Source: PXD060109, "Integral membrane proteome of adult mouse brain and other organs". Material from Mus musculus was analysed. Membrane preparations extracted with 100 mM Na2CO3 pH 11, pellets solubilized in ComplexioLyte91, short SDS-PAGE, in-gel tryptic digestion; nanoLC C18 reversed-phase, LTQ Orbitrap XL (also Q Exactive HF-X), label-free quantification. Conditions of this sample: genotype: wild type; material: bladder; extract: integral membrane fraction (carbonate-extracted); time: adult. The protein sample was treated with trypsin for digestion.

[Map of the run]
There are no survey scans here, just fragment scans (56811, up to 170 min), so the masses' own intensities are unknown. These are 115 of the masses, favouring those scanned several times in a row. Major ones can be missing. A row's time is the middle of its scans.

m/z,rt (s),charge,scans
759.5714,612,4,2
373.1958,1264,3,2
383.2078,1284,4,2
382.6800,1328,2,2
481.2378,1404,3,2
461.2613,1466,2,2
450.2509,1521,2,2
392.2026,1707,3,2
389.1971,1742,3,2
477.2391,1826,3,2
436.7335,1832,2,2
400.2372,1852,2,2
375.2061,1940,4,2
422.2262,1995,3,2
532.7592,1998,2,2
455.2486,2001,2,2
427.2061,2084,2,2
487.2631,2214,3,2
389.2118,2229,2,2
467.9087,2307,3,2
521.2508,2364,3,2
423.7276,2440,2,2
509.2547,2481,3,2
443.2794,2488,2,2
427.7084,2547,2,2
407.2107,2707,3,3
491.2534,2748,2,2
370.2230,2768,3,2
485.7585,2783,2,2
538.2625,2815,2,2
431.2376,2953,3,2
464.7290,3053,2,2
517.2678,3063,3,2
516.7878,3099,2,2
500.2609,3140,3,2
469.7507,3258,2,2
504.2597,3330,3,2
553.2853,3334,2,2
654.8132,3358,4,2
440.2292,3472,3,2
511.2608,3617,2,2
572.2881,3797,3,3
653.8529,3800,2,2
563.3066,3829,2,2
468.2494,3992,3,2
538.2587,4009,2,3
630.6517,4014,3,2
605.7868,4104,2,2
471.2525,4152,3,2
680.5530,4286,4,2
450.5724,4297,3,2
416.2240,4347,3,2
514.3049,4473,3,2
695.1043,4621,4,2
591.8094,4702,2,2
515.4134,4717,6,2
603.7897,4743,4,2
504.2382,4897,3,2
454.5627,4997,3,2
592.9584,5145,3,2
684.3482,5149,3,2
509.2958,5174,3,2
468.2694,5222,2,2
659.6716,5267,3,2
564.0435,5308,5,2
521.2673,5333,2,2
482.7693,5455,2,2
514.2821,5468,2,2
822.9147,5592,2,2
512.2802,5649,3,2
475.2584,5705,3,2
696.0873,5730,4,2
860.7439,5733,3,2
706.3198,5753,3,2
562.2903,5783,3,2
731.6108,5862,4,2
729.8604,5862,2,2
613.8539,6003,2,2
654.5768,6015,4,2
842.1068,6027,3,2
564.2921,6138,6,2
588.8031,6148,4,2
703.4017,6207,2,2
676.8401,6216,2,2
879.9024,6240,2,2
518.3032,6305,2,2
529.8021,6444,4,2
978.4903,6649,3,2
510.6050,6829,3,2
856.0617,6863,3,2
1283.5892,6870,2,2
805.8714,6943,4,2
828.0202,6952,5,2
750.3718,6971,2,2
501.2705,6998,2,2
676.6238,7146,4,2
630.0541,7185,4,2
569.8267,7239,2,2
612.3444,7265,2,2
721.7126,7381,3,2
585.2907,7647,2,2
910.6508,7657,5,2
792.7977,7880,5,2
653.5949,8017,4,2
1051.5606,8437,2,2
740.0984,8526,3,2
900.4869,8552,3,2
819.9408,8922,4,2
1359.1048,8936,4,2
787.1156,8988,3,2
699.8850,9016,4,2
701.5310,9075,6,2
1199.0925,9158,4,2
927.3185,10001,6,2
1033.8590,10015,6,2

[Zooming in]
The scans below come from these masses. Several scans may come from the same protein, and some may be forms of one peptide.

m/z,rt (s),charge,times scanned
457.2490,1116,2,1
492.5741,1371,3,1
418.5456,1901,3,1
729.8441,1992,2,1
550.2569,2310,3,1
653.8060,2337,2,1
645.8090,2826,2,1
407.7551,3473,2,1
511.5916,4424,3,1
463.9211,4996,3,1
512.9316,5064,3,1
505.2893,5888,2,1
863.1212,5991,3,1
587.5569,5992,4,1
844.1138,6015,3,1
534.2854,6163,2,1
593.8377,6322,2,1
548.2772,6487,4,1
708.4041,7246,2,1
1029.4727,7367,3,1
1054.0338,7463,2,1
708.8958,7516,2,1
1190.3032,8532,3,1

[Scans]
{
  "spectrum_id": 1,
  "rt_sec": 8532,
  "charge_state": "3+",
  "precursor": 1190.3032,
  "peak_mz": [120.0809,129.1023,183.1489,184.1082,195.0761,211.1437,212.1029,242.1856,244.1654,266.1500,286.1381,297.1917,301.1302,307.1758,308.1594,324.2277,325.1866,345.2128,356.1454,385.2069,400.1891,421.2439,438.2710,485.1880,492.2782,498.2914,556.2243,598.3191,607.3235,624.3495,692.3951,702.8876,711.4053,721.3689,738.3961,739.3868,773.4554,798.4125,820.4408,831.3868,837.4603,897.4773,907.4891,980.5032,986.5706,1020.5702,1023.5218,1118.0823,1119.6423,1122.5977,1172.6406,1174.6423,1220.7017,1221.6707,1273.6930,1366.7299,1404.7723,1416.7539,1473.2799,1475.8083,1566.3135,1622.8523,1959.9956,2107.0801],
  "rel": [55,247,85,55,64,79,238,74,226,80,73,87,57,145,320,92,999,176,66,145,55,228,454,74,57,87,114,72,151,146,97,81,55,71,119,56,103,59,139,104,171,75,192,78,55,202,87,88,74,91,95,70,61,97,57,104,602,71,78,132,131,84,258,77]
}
Sequence: NPILWNVADVVIKFPEEEAPSTVLSQSLFTPK
Estimated confidence: 99%
Annotated peaks: 120.0809 [immonium F] | 129.1023 [y1-H2O] | 183.1489 [internal-PI-CO] | 184.1082 [a2] | 195.0761 [b2-NH3] | 211.1437 [internal-PI] | 212.1029 [b2] | 242.1856 [internal-IK] | 244.1654 [y2] | 286.1381 [internal-VAD] | 297.1917 [a3] | 301.1302 [internal-WN] | 307.1758 [b3-H2O] | 308.1594 [b3-NH3] | 324.2277 [internal-PIL] | 325.1866 [b3] | 345.2128 [y3] | 356.1454 [internal-PEE] | 385.2069 [internal-VADV] | 421.2439 [b4-NH3] | 438.2710 [b4] | 485.1880 [internal-PEEE] | 492.2782 [y4] | 498.2914 [internal-PSTVL] | 556.2243 [internal-PEEEA] | 607.3235 [b5-NH3] | 624.3495 [b5] | 692.3951 [y6] | 702.8876 [y13++] | 721.3689 [b6-NH3] | 738.3961 [b6] | 837.4603 [b7] | 907.4891 [y8] | 980.5032 [y18++] | 1020.5702 [y9] | 1023.5218 [b9] | 1118.0823 [y20++] | 1119.6423 [y10] | 1122.5977 [b10] | 1174.6423 [y21++] | 1220.7017 [y11] | 1221.6707 [b11] | 1273.6930 [y23++] | 1366.7299 [y25++] | 1404.7723 [y13] | 1473.2799 [y27++] | 1475.8083 [y14] | 1566.3135 [y28++] | 1622.8523 [y29++] | 1959.9956 [y18] | 2107.0801 [y19]

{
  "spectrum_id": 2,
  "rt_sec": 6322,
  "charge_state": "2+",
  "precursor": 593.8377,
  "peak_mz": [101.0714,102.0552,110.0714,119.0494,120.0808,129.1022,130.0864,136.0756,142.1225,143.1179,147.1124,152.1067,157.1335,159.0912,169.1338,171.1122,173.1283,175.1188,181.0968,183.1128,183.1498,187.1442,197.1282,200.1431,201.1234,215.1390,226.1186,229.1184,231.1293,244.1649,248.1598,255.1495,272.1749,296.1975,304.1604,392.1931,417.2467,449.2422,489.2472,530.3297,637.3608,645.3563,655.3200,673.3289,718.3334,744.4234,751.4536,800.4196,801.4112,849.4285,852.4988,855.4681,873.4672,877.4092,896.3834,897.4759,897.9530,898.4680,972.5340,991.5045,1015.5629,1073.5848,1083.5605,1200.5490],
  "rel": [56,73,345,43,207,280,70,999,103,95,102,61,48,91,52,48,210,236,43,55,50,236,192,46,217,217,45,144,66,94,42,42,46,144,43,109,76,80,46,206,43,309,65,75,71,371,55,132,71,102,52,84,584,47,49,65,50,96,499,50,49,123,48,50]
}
Sequence: LTVEVDILER
Estimated confidence: 99%
Annotated peaks: 102.0552 [immonium E] | 175.1188 [y1] | 187.1442 [a2] | 197.1282 [b2-H2O] | 215.1390 [b2] | 296.1975 [b3-H2O] | 304.1604 [y2] | 417.2467 [y3] | 530.3297 [y4] | 645.3563 [y5] | 744.4234 [y6] | 873.4672 [y7] | 972.5340 [y8] | 1073.5848 [y9]

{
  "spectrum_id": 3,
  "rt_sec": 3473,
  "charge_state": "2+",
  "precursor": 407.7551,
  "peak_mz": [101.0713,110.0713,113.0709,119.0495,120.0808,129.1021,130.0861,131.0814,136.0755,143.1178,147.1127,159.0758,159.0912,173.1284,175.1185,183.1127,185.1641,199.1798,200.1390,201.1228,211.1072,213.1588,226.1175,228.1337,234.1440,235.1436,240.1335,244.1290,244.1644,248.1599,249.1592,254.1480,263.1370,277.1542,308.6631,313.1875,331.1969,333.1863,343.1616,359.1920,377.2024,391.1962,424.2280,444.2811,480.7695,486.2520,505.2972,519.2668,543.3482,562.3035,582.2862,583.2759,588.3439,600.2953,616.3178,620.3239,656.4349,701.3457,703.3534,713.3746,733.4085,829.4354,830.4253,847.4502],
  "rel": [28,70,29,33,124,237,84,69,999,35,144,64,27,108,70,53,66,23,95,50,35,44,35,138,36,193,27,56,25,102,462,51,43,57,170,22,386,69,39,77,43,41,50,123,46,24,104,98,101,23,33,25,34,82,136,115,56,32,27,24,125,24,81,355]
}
Sequence: ASLVIPSK
Estimated confidence: 99%
Annotated peaks: 129.1021 [y1-H2O] | 130.0861 [y1-NH3] | 131.0814 [a2] | 147.1127 [y1] | 159.0758 [b2] | 234.1440 [y2] | 244.1644 [a3] | 254.1480 [b3-H2O] | 313.1875 [y3-H2O] | 331.1969 [y3] | 444.2811 [y4] | 543.3482 [y5] | 656.4349 [y6]
Likely co-fragmented peptide: VYINLDKETK [z=3] - 248.1599 [y2] | 263.1370 [b2] | 377.2024 [y3] | 505.2972 [y4] | 620.3239 [y5] | 733.4085 [y6] | 847.4502 [y7]

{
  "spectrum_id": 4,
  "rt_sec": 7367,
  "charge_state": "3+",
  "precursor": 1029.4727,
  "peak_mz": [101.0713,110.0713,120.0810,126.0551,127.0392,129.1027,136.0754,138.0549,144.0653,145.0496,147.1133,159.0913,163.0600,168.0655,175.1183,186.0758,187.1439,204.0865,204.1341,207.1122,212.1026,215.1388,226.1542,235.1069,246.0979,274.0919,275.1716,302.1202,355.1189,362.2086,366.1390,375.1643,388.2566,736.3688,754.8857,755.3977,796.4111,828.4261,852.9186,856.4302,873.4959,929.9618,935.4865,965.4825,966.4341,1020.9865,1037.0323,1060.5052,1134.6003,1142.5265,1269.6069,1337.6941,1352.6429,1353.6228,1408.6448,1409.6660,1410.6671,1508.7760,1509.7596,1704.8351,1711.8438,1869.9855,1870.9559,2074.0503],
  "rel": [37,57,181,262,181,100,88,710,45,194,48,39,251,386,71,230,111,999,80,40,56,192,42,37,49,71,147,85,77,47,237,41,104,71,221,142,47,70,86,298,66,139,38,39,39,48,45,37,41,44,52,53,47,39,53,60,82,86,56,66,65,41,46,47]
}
Sequence: TLFPNYFN(+1216.42)GSEIVIAGK
Estimated confidence: 90%
Annotated peaks: 120.0810 [immonium F] | 129.1027 [y1-H2O] | 136.0754 [immonium Y] | 138.0549 [HexNAc fragment] | 144.0653 [HexNAc fragment] | 147.1133 [y1] | 168.0655 [HexNAc-2H2O] | 186.0758 [HexNAc-H2O] | 187.1439 [a2] | 204.0865 [HexNAc] | 204.1341 [y2] | 212.1026 [internal-PN] | 215.1388 [b2] | 275.1716 [y3] | 362.2086 [b3] | 366.1390 [HexHexNAc] | 375.1643 [internal-PNY] | 388.2566 [y4] | 736.3688 [b6] | 754.8857 [y14++] | 828.4261 [y15++] | 873.4959 [y9] | 935.4865 [Y0++] | 1037.0323 [Y1++] | 1508.7760 [y14] | 1869.9855 [Y0]

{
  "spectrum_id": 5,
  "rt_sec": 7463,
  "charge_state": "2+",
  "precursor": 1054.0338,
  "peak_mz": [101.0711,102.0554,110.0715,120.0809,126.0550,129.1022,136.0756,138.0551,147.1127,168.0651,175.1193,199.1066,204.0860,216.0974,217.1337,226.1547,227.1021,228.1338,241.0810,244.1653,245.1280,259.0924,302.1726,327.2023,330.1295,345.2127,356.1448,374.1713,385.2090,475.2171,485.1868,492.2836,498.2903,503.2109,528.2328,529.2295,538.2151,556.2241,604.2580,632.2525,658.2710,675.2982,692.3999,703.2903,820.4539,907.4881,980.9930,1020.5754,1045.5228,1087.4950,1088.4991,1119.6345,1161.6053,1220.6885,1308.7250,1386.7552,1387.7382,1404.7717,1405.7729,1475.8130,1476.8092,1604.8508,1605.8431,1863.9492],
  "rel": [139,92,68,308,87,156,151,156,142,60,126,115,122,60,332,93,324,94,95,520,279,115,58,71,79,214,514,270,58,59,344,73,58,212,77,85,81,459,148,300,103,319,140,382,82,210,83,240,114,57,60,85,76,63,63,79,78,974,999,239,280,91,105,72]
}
Relative to scan 1, this peptide measures about 1461.83 Da lighter. Recurring here: scan 1's y4, y6, y8, y9, y10, y11, y13 and y14.
Sequence: FPEEEAPSTVLSQSLFTPK
Estimated confidence: 99%
Annotated peaks: 101.0711 [immonium Q] | 102.0554 [immonium E] | 120.0809 [immonium F] | 129.1022 [y1-H2O] | 147.1127 [y1] | 199.1066 [internal-TP] | 216.0974 [internal-SQ] | 217.1337 [a2] | 226.1547 [y2-H2O] | 227.1021 [internal-PE] | 241.0810 [internal-EE-H2O] | 244.1653 [y2] | 245.1280 [b2] | 259.0924 [internal-EE] | 327.2023 [y3-H2O] | 330.1295 [internal-EEA] | 345.2127 [y3] | 356.1448 [internal-PEE] | 374.1713 [b3] | 385.2090 [internal-PSTV] | 475.2171 [a4] | 485.1868 [internal-PEEE] | 492.2836 [y4] | 498.2903 [internal-PSTVL] | 503.2109 [b4] | 556.2241 [internal-PEEEA] | 604.2580 [a5] | 632.2525 [b5] | 675.2982 [a6] | 692.3999 [y6] | 703.2903 [b6] | 820.4539 [y7] | 907.4881 [y8] | 1020.5754 [y9] | 1045.5228 [p-NH3++] | 1087.4950 [b10] | 1088.4991 [b10 13C] | 1119.6345 [y10] | 1220.6885 [y11] | 1386.7552 [y13-H2O] | 1387.7382 [y13-NH3] | 1404.7717 [y13] | 1405.7729 [y13 13C] | 1475.8130 [y14] | 1476.8092 [y14 13C] | 1604.8508 [y15] | 1605.8431 [y15 13C]

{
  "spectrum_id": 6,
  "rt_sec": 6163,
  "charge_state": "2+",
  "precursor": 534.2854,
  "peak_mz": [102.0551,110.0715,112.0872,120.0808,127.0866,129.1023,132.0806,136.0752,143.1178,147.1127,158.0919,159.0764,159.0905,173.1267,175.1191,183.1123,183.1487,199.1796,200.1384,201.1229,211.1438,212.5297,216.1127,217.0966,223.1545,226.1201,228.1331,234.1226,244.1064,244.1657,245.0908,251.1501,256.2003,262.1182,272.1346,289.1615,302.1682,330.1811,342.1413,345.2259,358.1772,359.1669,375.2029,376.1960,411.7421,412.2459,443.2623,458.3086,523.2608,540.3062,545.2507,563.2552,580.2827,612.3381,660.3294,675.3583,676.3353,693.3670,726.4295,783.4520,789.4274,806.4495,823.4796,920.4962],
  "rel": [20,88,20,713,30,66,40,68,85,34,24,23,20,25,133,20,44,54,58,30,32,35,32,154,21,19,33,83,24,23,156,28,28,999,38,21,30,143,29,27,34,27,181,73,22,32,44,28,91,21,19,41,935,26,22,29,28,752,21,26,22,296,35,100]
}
Sequence: FNIIGFSNR
Estimated confidence: 99%
Annotated peaks: 112.0872 [immonium R-NH3] | 120.0808 [immonium F] | 158.0919 [y1-NH3] | 175.1191 [y1] | 200.1384 [internal-NI-CO] | 228.1331 [internal-NI] | 234.1226 [a2] | 244.1064 [b2-H2O] | 245.0908 [b2-NH3] | 262.1182 [b2] | 272.1346 [y2-NH3] | 289.1615 [y2] | 358.1772 [b3-NH3] | 359.1669 [y3-NH3] | 375.2029 [b3] | 376.1960 [y3] | 523.2608 [y4] | 563.2552 [y5-NH3] | 580.2827 [y5] | 676.3353 [y6-NH3] | 693.3670 [y6] | 789.4274 [y7-NH3] | 806.4495 [y7] | 920.4962 [y8]

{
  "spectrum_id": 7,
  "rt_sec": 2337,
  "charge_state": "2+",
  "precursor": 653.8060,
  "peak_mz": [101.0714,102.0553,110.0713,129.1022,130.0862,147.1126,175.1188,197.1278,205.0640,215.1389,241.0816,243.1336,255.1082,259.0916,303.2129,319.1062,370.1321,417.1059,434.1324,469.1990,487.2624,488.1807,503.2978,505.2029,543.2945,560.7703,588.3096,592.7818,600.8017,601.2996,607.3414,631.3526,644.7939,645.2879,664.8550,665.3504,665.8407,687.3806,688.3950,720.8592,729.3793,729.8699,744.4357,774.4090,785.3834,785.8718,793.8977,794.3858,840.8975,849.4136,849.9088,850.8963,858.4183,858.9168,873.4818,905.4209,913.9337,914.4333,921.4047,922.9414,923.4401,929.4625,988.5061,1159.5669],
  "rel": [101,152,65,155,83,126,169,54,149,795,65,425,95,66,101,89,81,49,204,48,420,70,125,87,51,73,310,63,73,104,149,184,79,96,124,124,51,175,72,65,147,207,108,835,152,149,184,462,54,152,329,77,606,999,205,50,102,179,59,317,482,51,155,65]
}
Sequence: M(+15.99)GNDVSVTPGSAR
Estimated confidence: 99%
Annotated peaks: 175.1188 [y1] | 205.0640 [b2] | 255.1082 [b3-CH4SO] | 319.1062 [b3] | 417.1059 [b4-NH3] | 434.1324 [b4] | 487.2624 [y5] | 588.3096 [y6] | 645.2879 [p-NH3++] | 687.3806 [y7] | 774.4090 [y8] | 873.4818 [y9] | 988.5061 [y10] | 1159.5669 [y12]

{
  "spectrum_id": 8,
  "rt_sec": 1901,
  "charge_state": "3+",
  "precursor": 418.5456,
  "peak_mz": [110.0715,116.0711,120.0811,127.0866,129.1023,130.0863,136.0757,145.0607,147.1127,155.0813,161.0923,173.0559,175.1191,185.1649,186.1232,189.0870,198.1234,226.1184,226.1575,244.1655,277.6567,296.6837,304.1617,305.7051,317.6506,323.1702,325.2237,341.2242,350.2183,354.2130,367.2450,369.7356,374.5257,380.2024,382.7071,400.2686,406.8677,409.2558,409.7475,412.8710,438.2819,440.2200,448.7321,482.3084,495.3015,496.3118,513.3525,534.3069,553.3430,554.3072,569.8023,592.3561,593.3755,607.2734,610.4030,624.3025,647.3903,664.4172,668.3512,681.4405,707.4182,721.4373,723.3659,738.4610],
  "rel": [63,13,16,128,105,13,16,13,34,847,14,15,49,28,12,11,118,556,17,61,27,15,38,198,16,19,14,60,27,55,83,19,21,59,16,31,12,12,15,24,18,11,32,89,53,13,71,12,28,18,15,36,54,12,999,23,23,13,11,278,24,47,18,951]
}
Sequence: DGGKDLNHIER
Estimated confidence: 90%
Annotated peaks: 110.0715 [immonium H] | 145.0607 [a2] | 173.0559 [b2] | 175.1191 [y1] | 277.6567 [y4++] | 304.1617 [y2] | 380.2024 [y10+++] | 382.7071 [y6-NH3++] | 412.8710 [p-NH3+++] | 440.2200 [y7-NH3++] | 448.7321 [y7++] | 554.3072 [y4] | 569.8023 [y10++] | 668.3512 [y5]

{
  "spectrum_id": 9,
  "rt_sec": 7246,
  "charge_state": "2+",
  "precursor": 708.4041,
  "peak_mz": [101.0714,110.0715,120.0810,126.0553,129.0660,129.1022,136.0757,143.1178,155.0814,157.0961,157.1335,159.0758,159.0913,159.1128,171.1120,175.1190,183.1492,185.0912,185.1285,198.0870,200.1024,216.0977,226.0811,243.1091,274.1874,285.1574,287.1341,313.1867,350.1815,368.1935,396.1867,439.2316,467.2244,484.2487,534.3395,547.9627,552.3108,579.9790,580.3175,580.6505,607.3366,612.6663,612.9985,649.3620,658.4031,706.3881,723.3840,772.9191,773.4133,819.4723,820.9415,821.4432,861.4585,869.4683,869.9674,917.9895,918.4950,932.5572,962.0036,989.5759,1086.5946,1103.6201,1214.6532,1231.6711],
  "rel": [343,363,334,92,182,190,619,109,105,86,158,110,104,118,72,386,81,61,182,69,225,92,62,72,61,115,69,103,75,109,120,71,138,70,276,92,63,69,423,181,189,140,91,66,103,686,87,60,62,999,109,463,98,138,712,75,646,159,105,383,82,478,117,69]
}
Sequence: IAQNGILGDFIVR
Estimated confidence: 99%
Annotated peaks: 101.0714 [immonium Q] | 120.0810 [immonium F] | 143.1178 [internal-GI-CO] | 157.1335 [a2] | 171.1120 [internal-GI] | 175.1190 [y1] | 185.1285 [b2] | 200.1024 [internal-AQ] | 243.1091 [internal-QN] | 274.1874 [y2] | 285.1574 [internal-NGI] | 313.1867 [b3] | 467.2244 [b5-NH3] | 484.2487 [b5] | 534.3395 [y4] | 552.3108 [y10++] | 607.3366 [y11-H2O++] | 649.3620 [y5] | 706.3881 [y6] | 819.4723 [y7] | 932.5572 [y8] | 989.5759 [y9] | 1086.5946 [y10-NH3] | 1103.6201 [y10] | 1214.6532 [y11-NH3] | 1231.6711 [y11]

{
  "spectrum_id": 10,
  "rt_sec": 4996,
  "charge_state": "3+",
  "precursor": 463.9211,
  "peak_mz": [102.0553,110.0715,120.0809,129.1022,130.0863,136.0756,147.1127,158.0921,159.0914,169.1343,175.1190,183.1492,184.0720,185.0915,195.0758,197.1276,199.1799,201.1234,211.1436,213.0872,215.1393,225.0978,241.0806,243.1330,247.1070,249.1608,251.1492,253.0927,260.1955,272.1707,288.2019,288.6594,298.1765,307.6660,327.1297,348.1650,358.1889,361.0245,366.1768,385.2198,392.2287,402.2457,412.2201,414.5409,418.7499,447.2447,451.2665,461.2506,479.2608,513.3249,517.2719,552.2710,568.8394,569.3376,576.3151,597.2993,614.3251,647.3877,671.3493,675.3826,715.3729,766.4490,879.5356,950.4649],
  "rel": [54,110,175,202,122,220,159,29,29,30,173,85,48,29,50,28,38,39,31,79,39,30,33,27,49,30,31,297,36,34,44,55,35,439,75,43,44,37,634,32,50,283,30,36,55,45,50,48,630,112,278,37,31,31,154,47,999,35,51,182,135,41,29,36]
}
Sequence: DHLLPVTPDNIR
Estimated confidence: 99%
Annotated peaks: 110.0715 [immonium H] | 158.0921 [y1-NH3] | 169.1343 [internal-PV-CO] | 175.1190 [y1] | 183.1492 [internal-LP-CO] | 185.0915 [internal-PD-CO] | 197.1276 [internal-PV] | 201.1234 [internal-VT] | 211.1436 [internal-LP] | 213.0872 [internal-PD] | 225.0978 [a2] | 251.1492 [internal-HL] | 253.0927 [b2] | 288.2019 [y2] | 288.6594 [b5++] | 298.1765 [internal-PVT] | 307.6660 [y5++] | 327.1297 [internal-PDN] | 348.1650 [b3-H2O] | 358.1889 [y6++] | 366.1768 [b3] | 385.2198 [y3-NH3] | 402.2457 [y3] | 447.2447 [y8-H2O++] | 451.2665 [a4] | 461.2506 [b4-H2O] | 479.2608 [b4] | 517.2719 [y4] | 569.3376 [y10++] | 576.3151 [b5] | 597.2993 [y5-NH3] | 614.3251 [y5] | 647.3877 [a6] | 675.3826 [b6] | 715.3729 [y6]

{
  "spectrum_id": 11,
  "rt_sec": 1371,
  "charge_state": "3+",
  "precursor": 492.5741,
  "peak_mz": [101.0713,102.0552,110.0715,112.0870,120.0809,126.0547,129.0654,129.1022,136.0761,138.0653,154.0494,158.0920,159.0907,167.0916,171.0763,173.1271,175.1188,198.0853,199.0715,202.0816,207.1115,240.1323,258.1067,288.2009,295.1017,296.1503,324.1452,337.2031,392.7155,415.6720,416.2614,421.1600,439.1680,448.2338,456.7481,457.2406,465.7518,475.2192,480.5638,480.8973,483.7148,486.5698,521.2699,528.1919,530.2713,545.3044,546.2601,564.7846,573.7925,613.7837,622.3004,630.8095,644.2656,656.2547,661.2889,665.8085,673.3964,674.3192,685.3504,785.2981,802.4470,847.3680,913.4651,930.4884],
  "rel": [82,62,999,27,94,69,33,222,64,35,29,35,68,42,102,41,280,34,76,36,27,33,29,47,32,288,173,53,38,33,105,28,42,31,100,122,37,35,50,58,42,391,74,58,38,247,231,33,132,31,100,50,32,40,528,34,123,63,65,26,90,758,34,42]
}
Sequence: QSNSEQEKEQLR
Estimated confidence: 99%
Annotated peaks: 101.0713 [a1] | 102.0552 [immonium E] | 112.0870 [immonium R-NH3] | 158.0920 [y1-NH3] | 175.1188 [y1] | 198.0853 [b2-H2O] | 199.0715 [b2-NH3] | 288.2009 [y2] | 337.2031 [y5++] | 392.7155 [y6-H2O++] | 416.2614 [y3] | 456.7481 [y7-H2O++] | 457.2406 [y7-NH3++] | 465.7518 [y7++] | 486.5698 [p-H2O+++] | 521.2699 [y8-H2O++] | 530.2713 [y8++] | 545.3044 [y4] | 564.7846 [y9-H2O++] | 573.7925 [y9++] | 622.3004 [y10-NH3++] | 630.8095 [y10++] | 656.2547 [b6-H2O] | 665.8085 [y11-NH3++] | 673.3964 [y5] | 674.3192 [y11++] | 785.2981 [b7-H2O] | 802.4470 [y6] | 913.4651 [y7-NH3] | 930.4884 [y7]

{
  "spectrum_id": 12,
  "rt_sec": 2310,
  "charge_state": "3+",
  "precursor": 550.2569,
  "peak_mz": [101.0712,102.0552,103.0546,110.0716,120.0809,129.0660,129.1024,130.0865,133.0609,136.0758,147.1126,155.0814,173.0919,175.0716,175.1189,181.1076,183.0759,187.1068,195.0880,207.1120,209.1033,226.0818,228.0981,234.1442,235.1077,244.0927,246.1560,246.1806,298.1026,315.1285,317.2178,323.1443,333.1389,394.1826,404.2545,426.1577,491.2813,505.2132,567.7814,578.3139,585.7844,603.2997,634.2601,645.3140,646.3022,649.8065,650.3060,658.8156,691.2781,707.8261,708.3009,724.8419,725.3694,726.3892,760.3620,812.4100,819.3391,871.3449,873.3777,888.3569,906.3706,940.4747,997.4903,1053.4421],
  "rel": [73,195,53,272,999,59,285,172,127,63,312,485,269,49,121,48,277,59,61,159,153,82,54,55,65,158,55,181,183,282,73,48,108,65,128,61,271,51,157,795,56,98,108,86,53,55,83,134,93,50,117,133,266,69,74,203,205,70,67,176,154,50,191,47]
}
Sequence: EADQAHGQSFSSSAVK
Estimated confidence: 99%
Annotated peaks: 101.0712 [immonium Q] | 102.0552 [a1] | 110.0716 [immonium H] | 120.0809 [immonium F] | 129.1024 [y1-H2O] | 130.0865 [y1-NH3] | 147.1126 [y1] | 173.0919 [a2] | 175.0716 [internal-SS] | 181.1076 [internal-AH-CO] | 183.0759 [b2-H2O] | 195.0880 [internal-HG] | 207.1120 [internal-SF-CO] | 209.1033 [internal-AH] | 235.1077 [internal-SF] | 244.0927 [internal-DQ] | 246.1806 [y2] | 298.1026 [b3-H2O] | 315.1285 [internal-ADQ] | 317.2178 [y3] | 323.1443 [internal-HGQ] | 333.1389 [internal-SSSA] | 394.1826 [internal-QAHG] | 404.2545 [y4] | 426.1577 [b4-H2O] | 491.2813 [y5] | 567.7814 [y11++] | 578.3139 [y6] | 603.2997 [y12++] | 634.2601 [b6-H2O] | 658.8156 [y13-NH3++] | 691.2781 [b7-H2O] | 724.8419 [y14++] | 760.3620 [y15++] | 812.4100 [y8] | 819.3391 [b8-H2O] | 906.3706 [b9-H2O] | 940.4747 [y9] | 997.4903 [y10] | 1053.4421 [b10-H2O]

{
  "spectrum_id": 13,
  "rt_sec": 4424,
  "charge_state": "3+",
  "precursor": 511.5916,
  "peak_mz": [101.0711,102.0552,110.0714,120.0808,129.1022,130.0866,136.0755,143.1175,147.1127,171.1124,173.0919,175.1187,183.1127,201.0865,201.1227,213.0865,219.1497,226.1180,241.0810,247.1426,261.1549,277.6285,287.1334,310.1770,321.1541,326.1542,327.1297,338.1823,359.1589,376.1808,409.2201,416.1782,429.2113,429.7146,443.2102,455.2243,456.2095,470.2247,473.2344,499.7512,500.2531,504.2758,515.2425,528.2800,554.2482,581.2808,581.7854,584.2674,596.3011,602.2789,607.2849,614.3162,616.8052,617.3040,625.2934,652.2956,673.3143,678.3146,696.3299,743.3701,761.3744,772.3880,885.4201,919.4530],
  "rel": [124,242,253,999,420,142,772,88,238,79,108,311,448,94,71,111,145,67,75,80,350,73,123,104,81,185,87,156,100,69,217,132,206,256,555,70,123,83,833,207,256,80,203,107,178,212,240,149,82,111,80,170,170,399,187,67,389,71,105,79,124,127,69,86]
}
Sequence: TGQEVVFVAEPDNK
Estimated confidence: 99%
Annotated peaks: 101.0711 [immonium Q] | 102.0552 [immonium E] | 120.0808 [immonium F] | 129.1022 [y1-H2O] | 130.0866 [y1-NH3] | 147.1127 [y1] | 261.1549 [y2] | 287.1334 [b3] | 327.1297 [internal-PDN] | 359.1589 [y3-NH3] | 376.1808 [y3] | 416.1782 [b4] | 455.2243 [y4-H2O] | 456.2095 [y4-NH3] | 473.2344 [y4] | 515.2425 [b5] | 584.2674 [y5-H2O] | 596.3011 [b6-H2O] | 602.2789 [y5] | 614.3162 [b6] | 673.3143 [y6] | 743.3701 [b7-H2O] | 761.3744 [b7] | 772.3880 [y7] | 919.4530 [y8]

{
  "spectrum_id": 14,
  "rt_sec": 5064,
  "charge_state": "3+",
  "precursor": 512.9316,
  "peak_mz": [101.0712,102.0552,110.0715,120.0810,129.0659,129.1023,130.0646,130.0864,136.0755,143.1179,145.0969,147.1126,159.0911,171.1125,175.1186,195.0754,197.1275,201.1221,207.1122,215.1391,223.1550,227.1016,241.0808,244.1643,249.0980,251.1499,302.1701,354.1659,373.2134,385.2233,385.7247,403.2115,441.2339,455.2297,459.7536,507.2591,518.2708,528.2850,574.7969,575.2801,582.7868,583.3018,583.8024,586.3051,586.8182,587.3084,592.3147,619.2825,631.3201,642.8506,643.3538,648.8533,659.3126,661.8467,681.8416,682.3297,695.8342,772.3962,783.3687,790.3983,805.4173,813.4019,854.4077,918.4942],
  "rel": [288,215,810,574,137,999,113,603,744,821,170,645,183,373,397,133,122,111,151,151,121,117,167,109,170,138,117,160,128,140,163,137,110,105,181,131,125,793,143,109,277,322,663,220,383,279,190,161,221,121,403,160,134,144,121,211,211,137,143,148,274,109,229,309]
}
Sequence: (-17.03)-QEIQHLFREPEK
Estimated confidence: 99%
Annotated peaks: 101.0712 [immonium Q] | 102.0552 [immonium E] | 110.0715 [immonium H] | 120.0810 [immonium F] | 129.1023 [y1-H2O] | 130.0864 [y1-NH3] | 147.1126 [y1] | 223.1550 [internal-HL-CO] | 227.1016 [internal-EP] | 241.0808 [b2] | 251.1499 [internal-HL] | 354.1659 [b3] | 373.2134 [y3] | 403.2115 [y6++] | 459.7536 [y7++] | 507.2591 [p-NH3+++] | 518.2708 [b8++] | 528.2850 [y8++] | 582.7868 [b9++] | 583.3018 [y9-H2O++] | 583.8024 [y9-NH3++] | 592.3147 [y9++] | 619.2825 [b5] | 631.3201 [b10++] | 648.8533 [y10++] | 695.8342 [b11++] | 805.4173 [y6] | 918.4942 [y7]

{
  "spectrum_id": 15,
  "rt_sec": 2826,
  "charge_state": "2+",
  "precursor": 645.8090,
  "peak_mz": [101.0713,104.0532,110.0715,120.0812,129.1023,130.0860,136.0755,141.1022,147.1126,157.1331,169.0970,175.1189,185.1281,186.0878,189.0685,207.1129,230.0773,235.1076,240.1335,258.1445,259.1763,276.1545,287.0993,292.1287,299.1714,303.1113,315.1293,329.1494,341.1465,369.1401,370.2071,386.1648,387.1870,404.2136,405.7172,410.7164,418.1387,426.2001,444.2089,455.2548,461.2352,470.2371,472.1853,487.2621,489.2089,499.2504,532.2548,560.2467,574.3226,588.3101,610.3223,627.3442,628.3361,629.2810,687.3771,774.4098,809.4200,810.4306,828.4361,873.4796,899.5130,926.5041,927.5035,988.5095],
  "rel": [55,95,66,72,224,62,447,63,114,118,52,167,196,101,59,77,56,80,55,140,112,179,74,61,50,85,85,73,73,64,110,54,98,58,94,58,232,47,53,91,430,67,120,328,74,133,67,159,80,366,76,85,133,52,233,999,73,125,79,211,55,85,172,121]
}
Against scan 7, this peptide measures about 15.99 Da lighter. Shared peaks include that scan's y1, y5, y6, y7, y8, y9 and y10. Moved by the same mass: scan 7's b2 to 189.0685, b3 to 303.1113, b4 to 418.1387.
Sequence: MGNDVSVTPGSAR
Estimated confidence: 99%
Annotated peaks: 104.0532 [immonium M] | 175.1189 [y1] | 189.0685 [b2] | 287.0993 [internal-GND] | 303.1113 [b3] | 386.1648 [internal-GNDV] | 418.1387 [b4] | 470.2371 [y5-NH3] | 487.2621 [y5] | 588.3101 [y6] | 687.3771 [y7] | 774.4098 [y8] | 873.4796 [y9] | 988.5095 [y10]

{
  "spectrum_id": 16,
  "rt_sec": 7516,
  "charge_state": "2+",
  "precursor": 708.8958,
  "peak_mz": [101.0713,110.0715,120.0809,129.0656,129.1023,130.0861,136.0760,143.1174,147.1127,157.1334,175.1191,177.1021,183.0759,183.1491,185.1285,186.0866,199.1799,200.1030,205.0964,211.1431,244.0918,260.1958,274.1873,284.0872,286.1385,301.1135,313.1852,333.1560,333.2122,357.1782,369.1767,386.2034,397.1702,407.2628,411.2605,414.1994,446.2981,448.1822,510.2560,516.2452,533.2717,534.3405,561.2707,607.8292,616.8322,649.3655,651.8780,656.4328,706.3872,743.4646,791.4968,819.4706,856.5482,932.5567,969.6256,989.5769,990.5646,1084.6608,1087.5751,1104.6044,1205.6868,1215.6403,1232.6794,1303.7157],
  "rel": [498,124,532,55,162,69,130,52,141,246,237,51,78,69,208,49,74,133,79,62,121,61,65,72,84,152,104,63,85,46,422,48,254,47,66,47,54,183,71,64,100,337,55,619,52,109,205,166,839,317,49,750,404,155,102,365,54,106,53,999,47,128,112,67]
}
Relative to scan 9, the neutral mass is about 0.98 Da heavier. Recurring here: scan 9's y1, y2, y4, y5, y6, y7, y8 and y9. Moved by the same mass: scan 9's y10 to 1104.6044.
Sequence: IAQN(+0.98)GILGDFIVR
Estimated confidence: 99%
Annotated peaks: 101.0713 [immonium Q] | 120.0809 [immonium F] | 157.1334 [a2] | 175.1191 [y1] | 185.1285 [b2] | 200.1030 [internal-AQ] | 244.0918 [internal-QN(+0.98)] | 274.1873 [y2] | 286.1385 [internal-N(+0.98)GI] | 301.1135 [internal-QN(+0.98)G] | 313.1852 [b3] | 414.1994 [internal-QN(+0.98)GI] | 534.3405 [y4] | 607.8292 [y11-H2O++] | 616.8322 [y11++] | 649.3655 [y5] | 706.3872 [y6] | 819.4706 [y7] | 932.5567 [y8] | 989.5769 [y9] | 1087.5751 [y10-NH3] | 1104.6044 [y10] | 1215.6403 [y11-NH3]

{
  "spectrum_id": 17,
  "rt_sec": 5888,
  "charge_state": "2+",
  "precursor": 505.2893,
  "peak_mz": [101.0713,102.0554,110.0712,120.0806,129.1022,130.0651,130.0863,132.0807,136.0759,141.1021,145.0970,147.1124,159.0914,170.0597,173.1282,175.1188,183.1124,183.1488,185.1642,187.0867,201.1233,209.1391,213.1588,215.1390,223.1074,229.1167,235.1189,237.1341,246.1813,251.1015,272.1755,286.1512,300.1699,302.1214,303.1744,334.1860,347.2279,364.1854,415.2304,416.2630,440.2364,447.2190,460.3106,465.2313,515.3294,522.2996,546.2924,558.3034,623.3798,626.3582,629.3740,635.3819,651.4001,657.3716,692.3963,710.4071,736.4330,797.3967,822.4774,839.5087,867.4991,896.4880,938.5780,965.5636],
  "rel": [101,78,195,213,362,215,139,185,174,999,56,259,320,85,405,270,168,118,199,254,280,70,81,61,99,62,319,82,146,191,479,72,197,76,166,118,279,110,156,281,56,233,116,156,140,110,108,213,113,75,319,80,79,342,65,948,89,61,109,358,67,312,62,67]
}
Sequence: LWSYLTVK
Estimated confidence: 99%
Annotated peaks: 129.1022 [y1-H2O] | 130.0863 [y1-NH3] | 136.0759 [immonium Y] | 147.1124 [y1] | 159.0914 [immonium W] | 246.1813 [y2] | 272.1755 [a2] | 300.1699 [b2] | 347.2279 [y3] | 364.1854 [internal-SYL] | 440.2364 [y7-NH3++] | 460.3106 [y4] | 465.2313 [internal-SYLT] | 623.3798 [y5] | 692.3963 [y6-H2O] | 710.4071 [y6] | 896.4880 [y7]
Likely co-fragmented peptide: EVLPHVPLNVIQR [z=3] - 175.1188 [y1] | 229.1167 [b2] | 303.1744 [y2] | 416.2630 [y3] | 515.3294 [y4] | 629.3740 [y5] | 839.5087 [y7] | 938.5780 [y8]

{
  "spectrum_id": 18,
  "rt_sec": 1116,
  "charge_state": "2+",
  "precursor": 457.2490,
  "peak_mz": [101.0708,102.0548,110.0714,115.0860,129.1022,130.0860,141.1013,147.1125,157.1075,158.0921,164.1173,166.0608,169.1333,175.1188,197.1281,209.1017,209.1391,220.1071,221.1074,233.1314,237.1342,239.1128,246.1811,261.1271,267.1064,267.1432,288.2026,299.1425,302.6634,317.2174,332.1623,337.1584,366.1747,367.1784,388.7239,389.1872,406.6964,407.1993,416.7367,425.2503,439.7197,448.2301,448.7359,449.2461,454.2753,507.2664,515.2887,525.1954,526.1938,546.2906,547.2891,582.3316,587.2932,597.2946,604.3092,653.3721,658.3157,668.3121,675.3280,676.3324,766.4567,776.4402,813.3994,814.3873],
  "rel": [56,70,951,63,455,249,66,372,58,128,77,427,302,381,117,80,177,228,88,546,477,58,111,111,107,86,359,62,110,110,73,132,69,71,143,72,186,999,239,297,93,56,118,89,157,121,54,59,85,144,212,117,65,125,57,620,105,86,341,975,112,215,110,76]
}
Sequence: M(+15.99)LAQHAVK
Estimated confidence: 99%
Annotated peaks: 101.0708 [immonium Q] | 110.0714 [immonium H] | 129.1022 [y1-H2O] | 130.0860 [y1-NH3] | 147.1125 [y1] | 197.1281 [b2-CH4SO] | 233.1314 [a2] | 246.1811 [y2] | 261.1271 [b2] | 299.1425 [b5++] | 317.2174 [y3] | 332.1623 [b3] | 337.1584 [internal-AQH] | 425.2503 [p-CH4SO++] | 448.7359 [p-NH3++] | 454.2753 [y4] | 582.3316 [y5] | 653.3721 [y6] | 668.3121 [b6] | 766.4567 [y7]

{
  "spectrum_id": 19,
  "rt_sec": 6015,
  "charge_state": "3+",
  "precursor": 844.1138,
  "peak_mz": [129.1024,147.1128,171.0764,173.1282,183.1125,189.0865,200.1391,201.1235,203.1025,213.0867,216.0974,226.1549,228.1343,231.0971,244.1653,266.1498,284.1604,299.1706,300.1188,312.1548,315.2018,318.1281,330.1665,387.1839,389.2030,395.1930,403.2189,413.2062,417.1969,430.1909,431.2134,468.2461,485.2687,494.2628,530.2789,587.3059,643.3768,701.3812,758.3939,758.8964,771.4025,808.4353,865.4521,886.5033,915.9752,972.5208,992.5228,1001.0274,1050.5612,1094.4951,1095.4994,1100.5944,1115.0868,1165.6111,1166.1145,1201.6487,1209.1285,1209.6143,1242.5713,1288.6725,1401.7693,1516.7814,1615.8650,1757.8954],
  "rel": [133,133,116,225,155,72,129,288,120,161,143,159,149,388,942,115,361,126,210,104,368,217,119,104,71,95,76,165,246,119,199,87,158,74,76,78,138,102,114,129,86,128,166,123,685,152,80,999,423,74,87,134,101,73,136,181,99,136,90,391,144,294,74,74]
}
Sequence: ISTEVGITNVDLSTVDKDQSIAPK
Estimated confidence: 99%
Annotated peaks: 129.1024 [y1-H2O] | 147.1128 [y1] | 171.0764 [internal-ST-H2O] | 173.1282 [a2] | 183.1125 [b2-H2O] | 189.0865 [internal-ST] | 201.1235 [b2] | 203.1025 [internal-TE-CO] | 213.0867 [internal-TE-H2O] | 216.0974 [internal-TN] | 226.1549 [y2-H2O] | 231.0971 [internal-TE] | 244.1653 [y2] | 284.1604 [b3-H2O] | 300.1188 [internal-STE-H2O] | 312.1548 [internal-TEV-H2O] | 315.2018 [y3] | 318.1281 [internal-STE] | 330.1665 [internal-TEV] | 403.2189 [a4] | 413.2062 [b4-H2O] | 417.1969 [internal-STEV] | 430.1909 [internal-TNVD] | 431.2134 [b4] | 530.2789 [b5] | 587.3059 [b6] | 643.3768 [y6] | 701.3812 [y13++] | 758.3939 [y7] | 758.8964 [y14++] | 808.4353 [y15++] | 865.4521 [y16++] | 886.5033 [y8] | 915.9752 [y17++] | 972.5208 [y18++] | 992.5228 [y19-NH3++] | 1001.0274 [y19++] | 1050.5612 [y20++] | 1100.5944 [y10] | 1115.0868 [y21++] | 1165.6111 [y22++] | 1166.1145 [y22++ 13C] | 1201.6487 [y11] | 1209.1285 [y23++] | 1288.6725 [y12] | 1401.7693 [y13] | 1516.7814 [y14] | 1615.8650 [y15]

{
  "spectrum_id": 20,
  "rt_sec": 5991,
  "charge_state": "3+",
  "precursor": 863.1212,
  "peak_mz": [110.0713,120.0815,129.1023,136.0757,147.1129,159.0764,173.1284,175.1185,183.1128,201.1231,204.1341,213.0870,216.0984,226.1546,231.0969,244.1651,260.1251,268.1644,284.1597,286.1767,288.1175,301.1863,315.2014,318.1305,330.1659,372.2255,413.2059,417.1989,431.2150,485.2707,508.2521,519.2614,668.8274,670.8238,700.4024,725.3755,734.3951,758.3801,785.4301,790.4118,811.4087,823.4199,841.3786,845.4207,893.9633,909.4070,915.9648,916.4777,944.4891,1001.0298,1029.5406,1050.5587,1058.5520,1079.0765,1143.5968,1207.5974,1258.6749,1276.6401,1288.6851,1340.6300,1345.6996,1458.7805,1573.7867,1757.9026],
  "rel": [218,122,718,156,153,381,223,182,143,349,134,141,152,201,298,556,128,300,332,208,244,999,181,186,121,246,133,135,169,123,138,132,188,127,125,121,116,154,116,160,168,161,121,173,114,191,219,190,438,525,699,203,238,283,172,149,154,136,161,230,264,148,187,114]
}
Sequence: ISTEVGITNVDLSTVDKD(+57.02)QSIAPK
Estimated confidence: 20%
Close rivals: ISTEVGITNVDLSTVDK(+57.02)DQSIAPK (15%); ISTEVGITNVDLSTVD(+57.02)KDQSIAPK (15%); anything else (50%)
Annotated peaks, assuming the first: 129.1023 [y1-H2O] | 147.1129 [y1] | 173.1284 [a2] | 183.1128 [b2-H2O] | 201.1231 [b2] | 226.1546 [y2-H2O] | 244.1651 [y2] | 284.1597 [b3-H2O] | 315.2014 [y3] | 318.1305 [internal-STE] | 330.1659 [internal-TEV] | 413.2059 [b4-H2O] | 417.1989 [internal-STEV] | 431.2150 [b4] | 893.9633 [y16++] | 944.4891 [y17++] | 1001.0298 [y18++] | 1029.5406 [y19++] | 1058.5520 [y9] | 1079.0765 [y20++] | 1143.5968 [y21++] | 1258.6749 [y11] | 1345.6996 [y12] | 1458.7805 [y13]

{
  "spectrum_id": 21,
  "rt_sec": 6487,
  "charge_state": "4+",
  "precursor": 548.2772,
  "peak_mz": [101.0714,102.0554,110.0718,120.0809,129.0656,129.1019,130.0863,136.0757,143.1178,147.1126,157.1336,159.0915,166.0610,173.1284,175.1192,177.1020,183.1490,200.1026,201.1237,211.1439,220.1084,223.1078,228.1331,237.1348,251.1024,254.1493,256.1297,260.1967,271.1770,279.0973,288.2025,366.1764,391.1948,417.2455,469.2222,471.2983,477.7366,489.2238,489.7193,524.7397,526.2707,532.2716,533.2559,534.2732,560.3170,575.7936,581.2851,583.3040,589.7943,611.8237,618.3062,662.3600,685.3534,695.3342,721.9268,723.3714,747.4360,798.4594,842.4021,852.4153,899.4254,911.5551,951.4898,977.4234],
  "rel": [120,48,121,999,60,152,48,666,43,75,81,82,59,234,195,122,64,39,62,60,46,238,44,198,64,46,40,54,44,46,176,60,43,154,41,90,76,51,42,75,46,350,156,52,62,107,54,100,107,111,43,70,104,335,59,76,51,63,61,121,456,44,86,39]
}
Sequence: VHEEDKAGAQLIGFYDEIR
Estimated confidence: 99%
Annotated peaks: 101.0714 [immonium Q] | 102.0554 [immonium E] | 110.0718 [immonium H] | 120.0809 [immonium F] | 129.0656 [internal-AG] | 136.0757 [immonium Y] | 175.1192 [y1] | 200.1026 [internal-AQ] | 237.1348 [b2] | 251.1024 [internal-YD-CO] | 271.1770 [y2-NH3] | 279.0973 [internal-YD] | 288.2025 [y2] | 366.1764 [b3] | 417.2455 [y3] | 469.2222 [b9++] | 524.7397 [b10-NH3++] | 532.2716 [y4] | 533.2559 [b10++] | 581.2851 [b11-NH3++] | 589.7943 [b11++] | 695.3342 [y5] | 842.4021 [y6] | 899.4254 [y7]

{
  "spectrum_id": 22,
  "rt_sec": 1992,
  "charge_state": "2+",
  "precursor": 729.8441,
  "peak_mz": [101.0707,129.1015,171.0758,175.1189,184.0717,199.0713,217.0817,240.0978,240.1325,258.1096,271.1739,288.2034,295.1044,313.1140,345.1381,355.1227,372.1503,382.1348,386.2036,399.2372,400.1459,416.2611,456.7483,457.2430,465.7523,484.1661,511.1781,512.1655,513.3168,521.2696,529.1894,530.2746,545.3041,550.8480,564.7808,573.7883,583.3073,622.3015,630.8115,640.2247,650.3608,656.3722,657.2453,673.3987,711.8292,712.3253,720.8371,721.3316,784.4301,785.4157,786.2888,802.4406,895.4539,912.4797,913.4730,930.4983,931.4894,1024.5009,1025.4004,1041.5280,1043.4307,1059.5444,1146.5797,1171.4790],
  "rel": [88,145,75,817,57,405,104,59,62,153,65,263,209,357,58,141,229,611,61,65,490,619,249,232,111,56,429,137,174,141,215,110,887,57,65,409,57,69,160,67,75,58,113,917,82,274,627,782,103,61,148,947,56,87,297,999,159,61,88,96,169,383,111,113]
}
Against scan 11, the neutral mass is about 17.03 Da lighter. The peaks in common include that scan's y4, y5, y6, y7, y7++, y8++, y9++ and y10++.
Sequence: (-17.03)-QSNSEQEKEQLR
Estimated confidence: 99%
Annotated peaks: 101.0707 [immonium Q] | 171.0758 [a2] | 175.1189 [y1] | 199.0713 [b2] | 217.0817 [internal-SE] | 240.0978 [internal-EQ-H2O] | 258.1096 [internal-EQ] | 271.1739 [y2-NH3] | 288.2034 [y2] | 295.1044 [b3-H2O] | 313.1140 [b3] | 345.1381 [internal-SEQ] | 372.1503 [a4] | 382.1348 [b4-H2O] | 386.2036 [internal-QEK] | 399.2372 [y3-NH3] | 400.1459 [b4] | 416.2611 [y3] | 456.7483 [y7-H2O++] | 457.2430 [y7-NH3++] | 465.7523 [y7++] | 511.1781 [b5-H2O] | 512.1655 [b5-NH3] | 521.2696 [y8-H2O++] | 529.1894 [b5] | 530.2746 [y8++] | 545.3041 [y4] | 564.7808 [y9-H2O++] | 573.7883 [y9++] | 622.3015 [y10-NH3++] | 630.8115 [y10++] | 640.2247 [b6-NH3] | 656.3722 [y5-NH3] | 657.2453 [b6] | 673.3987 [y5] | 720.8371 [p-H2O++] | 721.3316 [p-NH3++] | 784.4301 [y6-H2O] | 785.4157 [y6-NH3] | 786.2888 [b7] | 802.4406 [y6] | 913.4730 [y7-NH3] | 930.4983 [y7] | 1041.5280 [y8-H2O] | 1043.4307 [b9] | 1059.5444 [y8] | 1146.5797 [y9] | 1171.4790 [b10]

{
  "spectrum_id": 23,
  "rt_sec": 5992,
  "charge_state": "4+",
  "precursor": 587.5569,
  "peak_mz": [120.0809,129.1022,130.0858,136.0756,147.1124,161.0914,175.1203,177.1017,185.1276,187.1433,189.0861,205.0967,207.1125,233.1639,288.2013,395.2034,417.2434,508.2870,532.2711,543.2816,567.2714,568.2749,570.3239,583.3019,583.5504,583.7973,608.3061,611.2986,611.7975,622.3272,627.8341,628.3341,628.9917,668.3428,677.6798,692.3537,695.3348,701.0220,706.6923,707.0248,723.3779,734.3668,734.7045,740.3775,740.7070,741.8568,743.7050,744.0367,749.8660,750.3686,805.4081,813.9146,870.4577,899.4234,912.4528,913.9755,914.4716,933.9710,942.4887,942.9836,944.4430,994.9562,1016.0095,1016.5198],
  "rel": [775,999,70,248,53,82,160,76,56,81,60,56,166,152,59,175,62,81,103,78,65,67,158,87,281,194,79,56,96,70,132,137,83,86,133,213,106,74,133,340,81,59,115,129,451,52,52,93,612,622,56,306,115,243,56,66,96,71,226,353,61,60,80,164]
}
Sequence: RVHEEDKAGAQLIGFYDEIR via the M+1 peak
Estimated confidence: 85%
Close rivals: anything else (15%)
Annotated peaks: 120.0809 [b2-NH3++] | 136.0756 [immonium Y] | 175.1203 [y1] | 288.2013 [y2] | 417.2434 [y3] | 532.2711 [y4] | 611.2986 [b11++] | 611.7975 [b11++ 13C] | 695.3348 [y5] | 899.4234 [y7]

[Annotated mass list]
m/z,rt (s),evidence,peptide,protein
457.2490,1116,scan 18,M(+15.99)LAQHAVK,Rpn2
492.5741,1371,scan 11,QSNSEQEKEQLR,Itih5
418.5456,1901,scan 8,DGGKDLNHIER,Itih5
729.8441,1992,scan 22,(-17.03)-QSNSEQEKEQLR,Itih5
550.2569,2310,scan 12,EADQAHGQSFSSSAVK,Tmem201
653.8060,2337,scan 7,M(+15.99)GNDVSVTPGSAR,Itih5
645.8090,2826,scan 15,MGNDVSVTPGSAR,Itih5
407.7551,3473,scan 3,ASLVIPSK,Itih5
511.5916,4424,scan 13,TGQEVVFVAEPDNK,Rpn2
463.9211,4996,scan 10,DHLLPVTPDNIR,Itih5
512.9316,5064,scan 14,(-17.03)-QEIQHLFREPEK,Rpn2
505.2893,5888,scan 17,LWSYLTVK,Itih5
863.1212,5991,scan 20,ISTEVGITNVDLSTVDKD(+57.02)QSIAPK (only a guess),"Rpn2, if the peptide is right"
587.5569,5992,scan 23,RVHEEDKAGAQLIGFYDEIR via the M+1 peak,Itih5
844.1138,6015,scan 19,ISTEVGITNVDLSTVDKDQSIAPK,Rpn2
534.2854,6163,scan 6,FNIIGFSNR,Itih5
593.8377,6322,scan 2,LTVEVDILER,Itih5
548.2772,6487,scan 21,VHEEDKAGAQLIGFYDEIR,Itih5
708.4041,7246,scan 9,IAQNGILGDFIVR,Itih5
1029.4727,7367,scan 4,TLFPNYFN(+1216.42)GSEIVIAGK,Itih5
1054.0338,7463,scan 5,FPEEEAPSTVLSQSLFTPK,Rpn2
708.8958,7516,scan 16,IAQN(+0.98)GILGDFIVR,Itih5
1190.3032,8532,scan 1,NPILWNVADVVIKFPEEEAPSTVLSQSLFTPK,Rpn2

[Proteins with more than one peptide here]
- Scans 1, 5, 13, 14, 18 and 19: 6 peptides of Dolichyl-diphosphooligosaccharide--protein glycosyltransferase subunit 2 (Rpn2, Q9DBG6). These scans cover residues 369-392, 443-456, 492-535 and 620-627 of its 631 residues. Scan 20 may belong here too.
- Scans 2, 3, 4, 6, 7, 8, 9, 10, 11, 15, 16, 17, 21, 22 and 23: 12 peptides of Inter-alpha-trypsin inhibitor heavy chain H5 (Itih5, Q8BJD1). These scans cover residues 143-150, 185-194, 249-261, 331-339, 345-356, 460-479, 501-517, 552-583 and 591-602 of its 952 residues.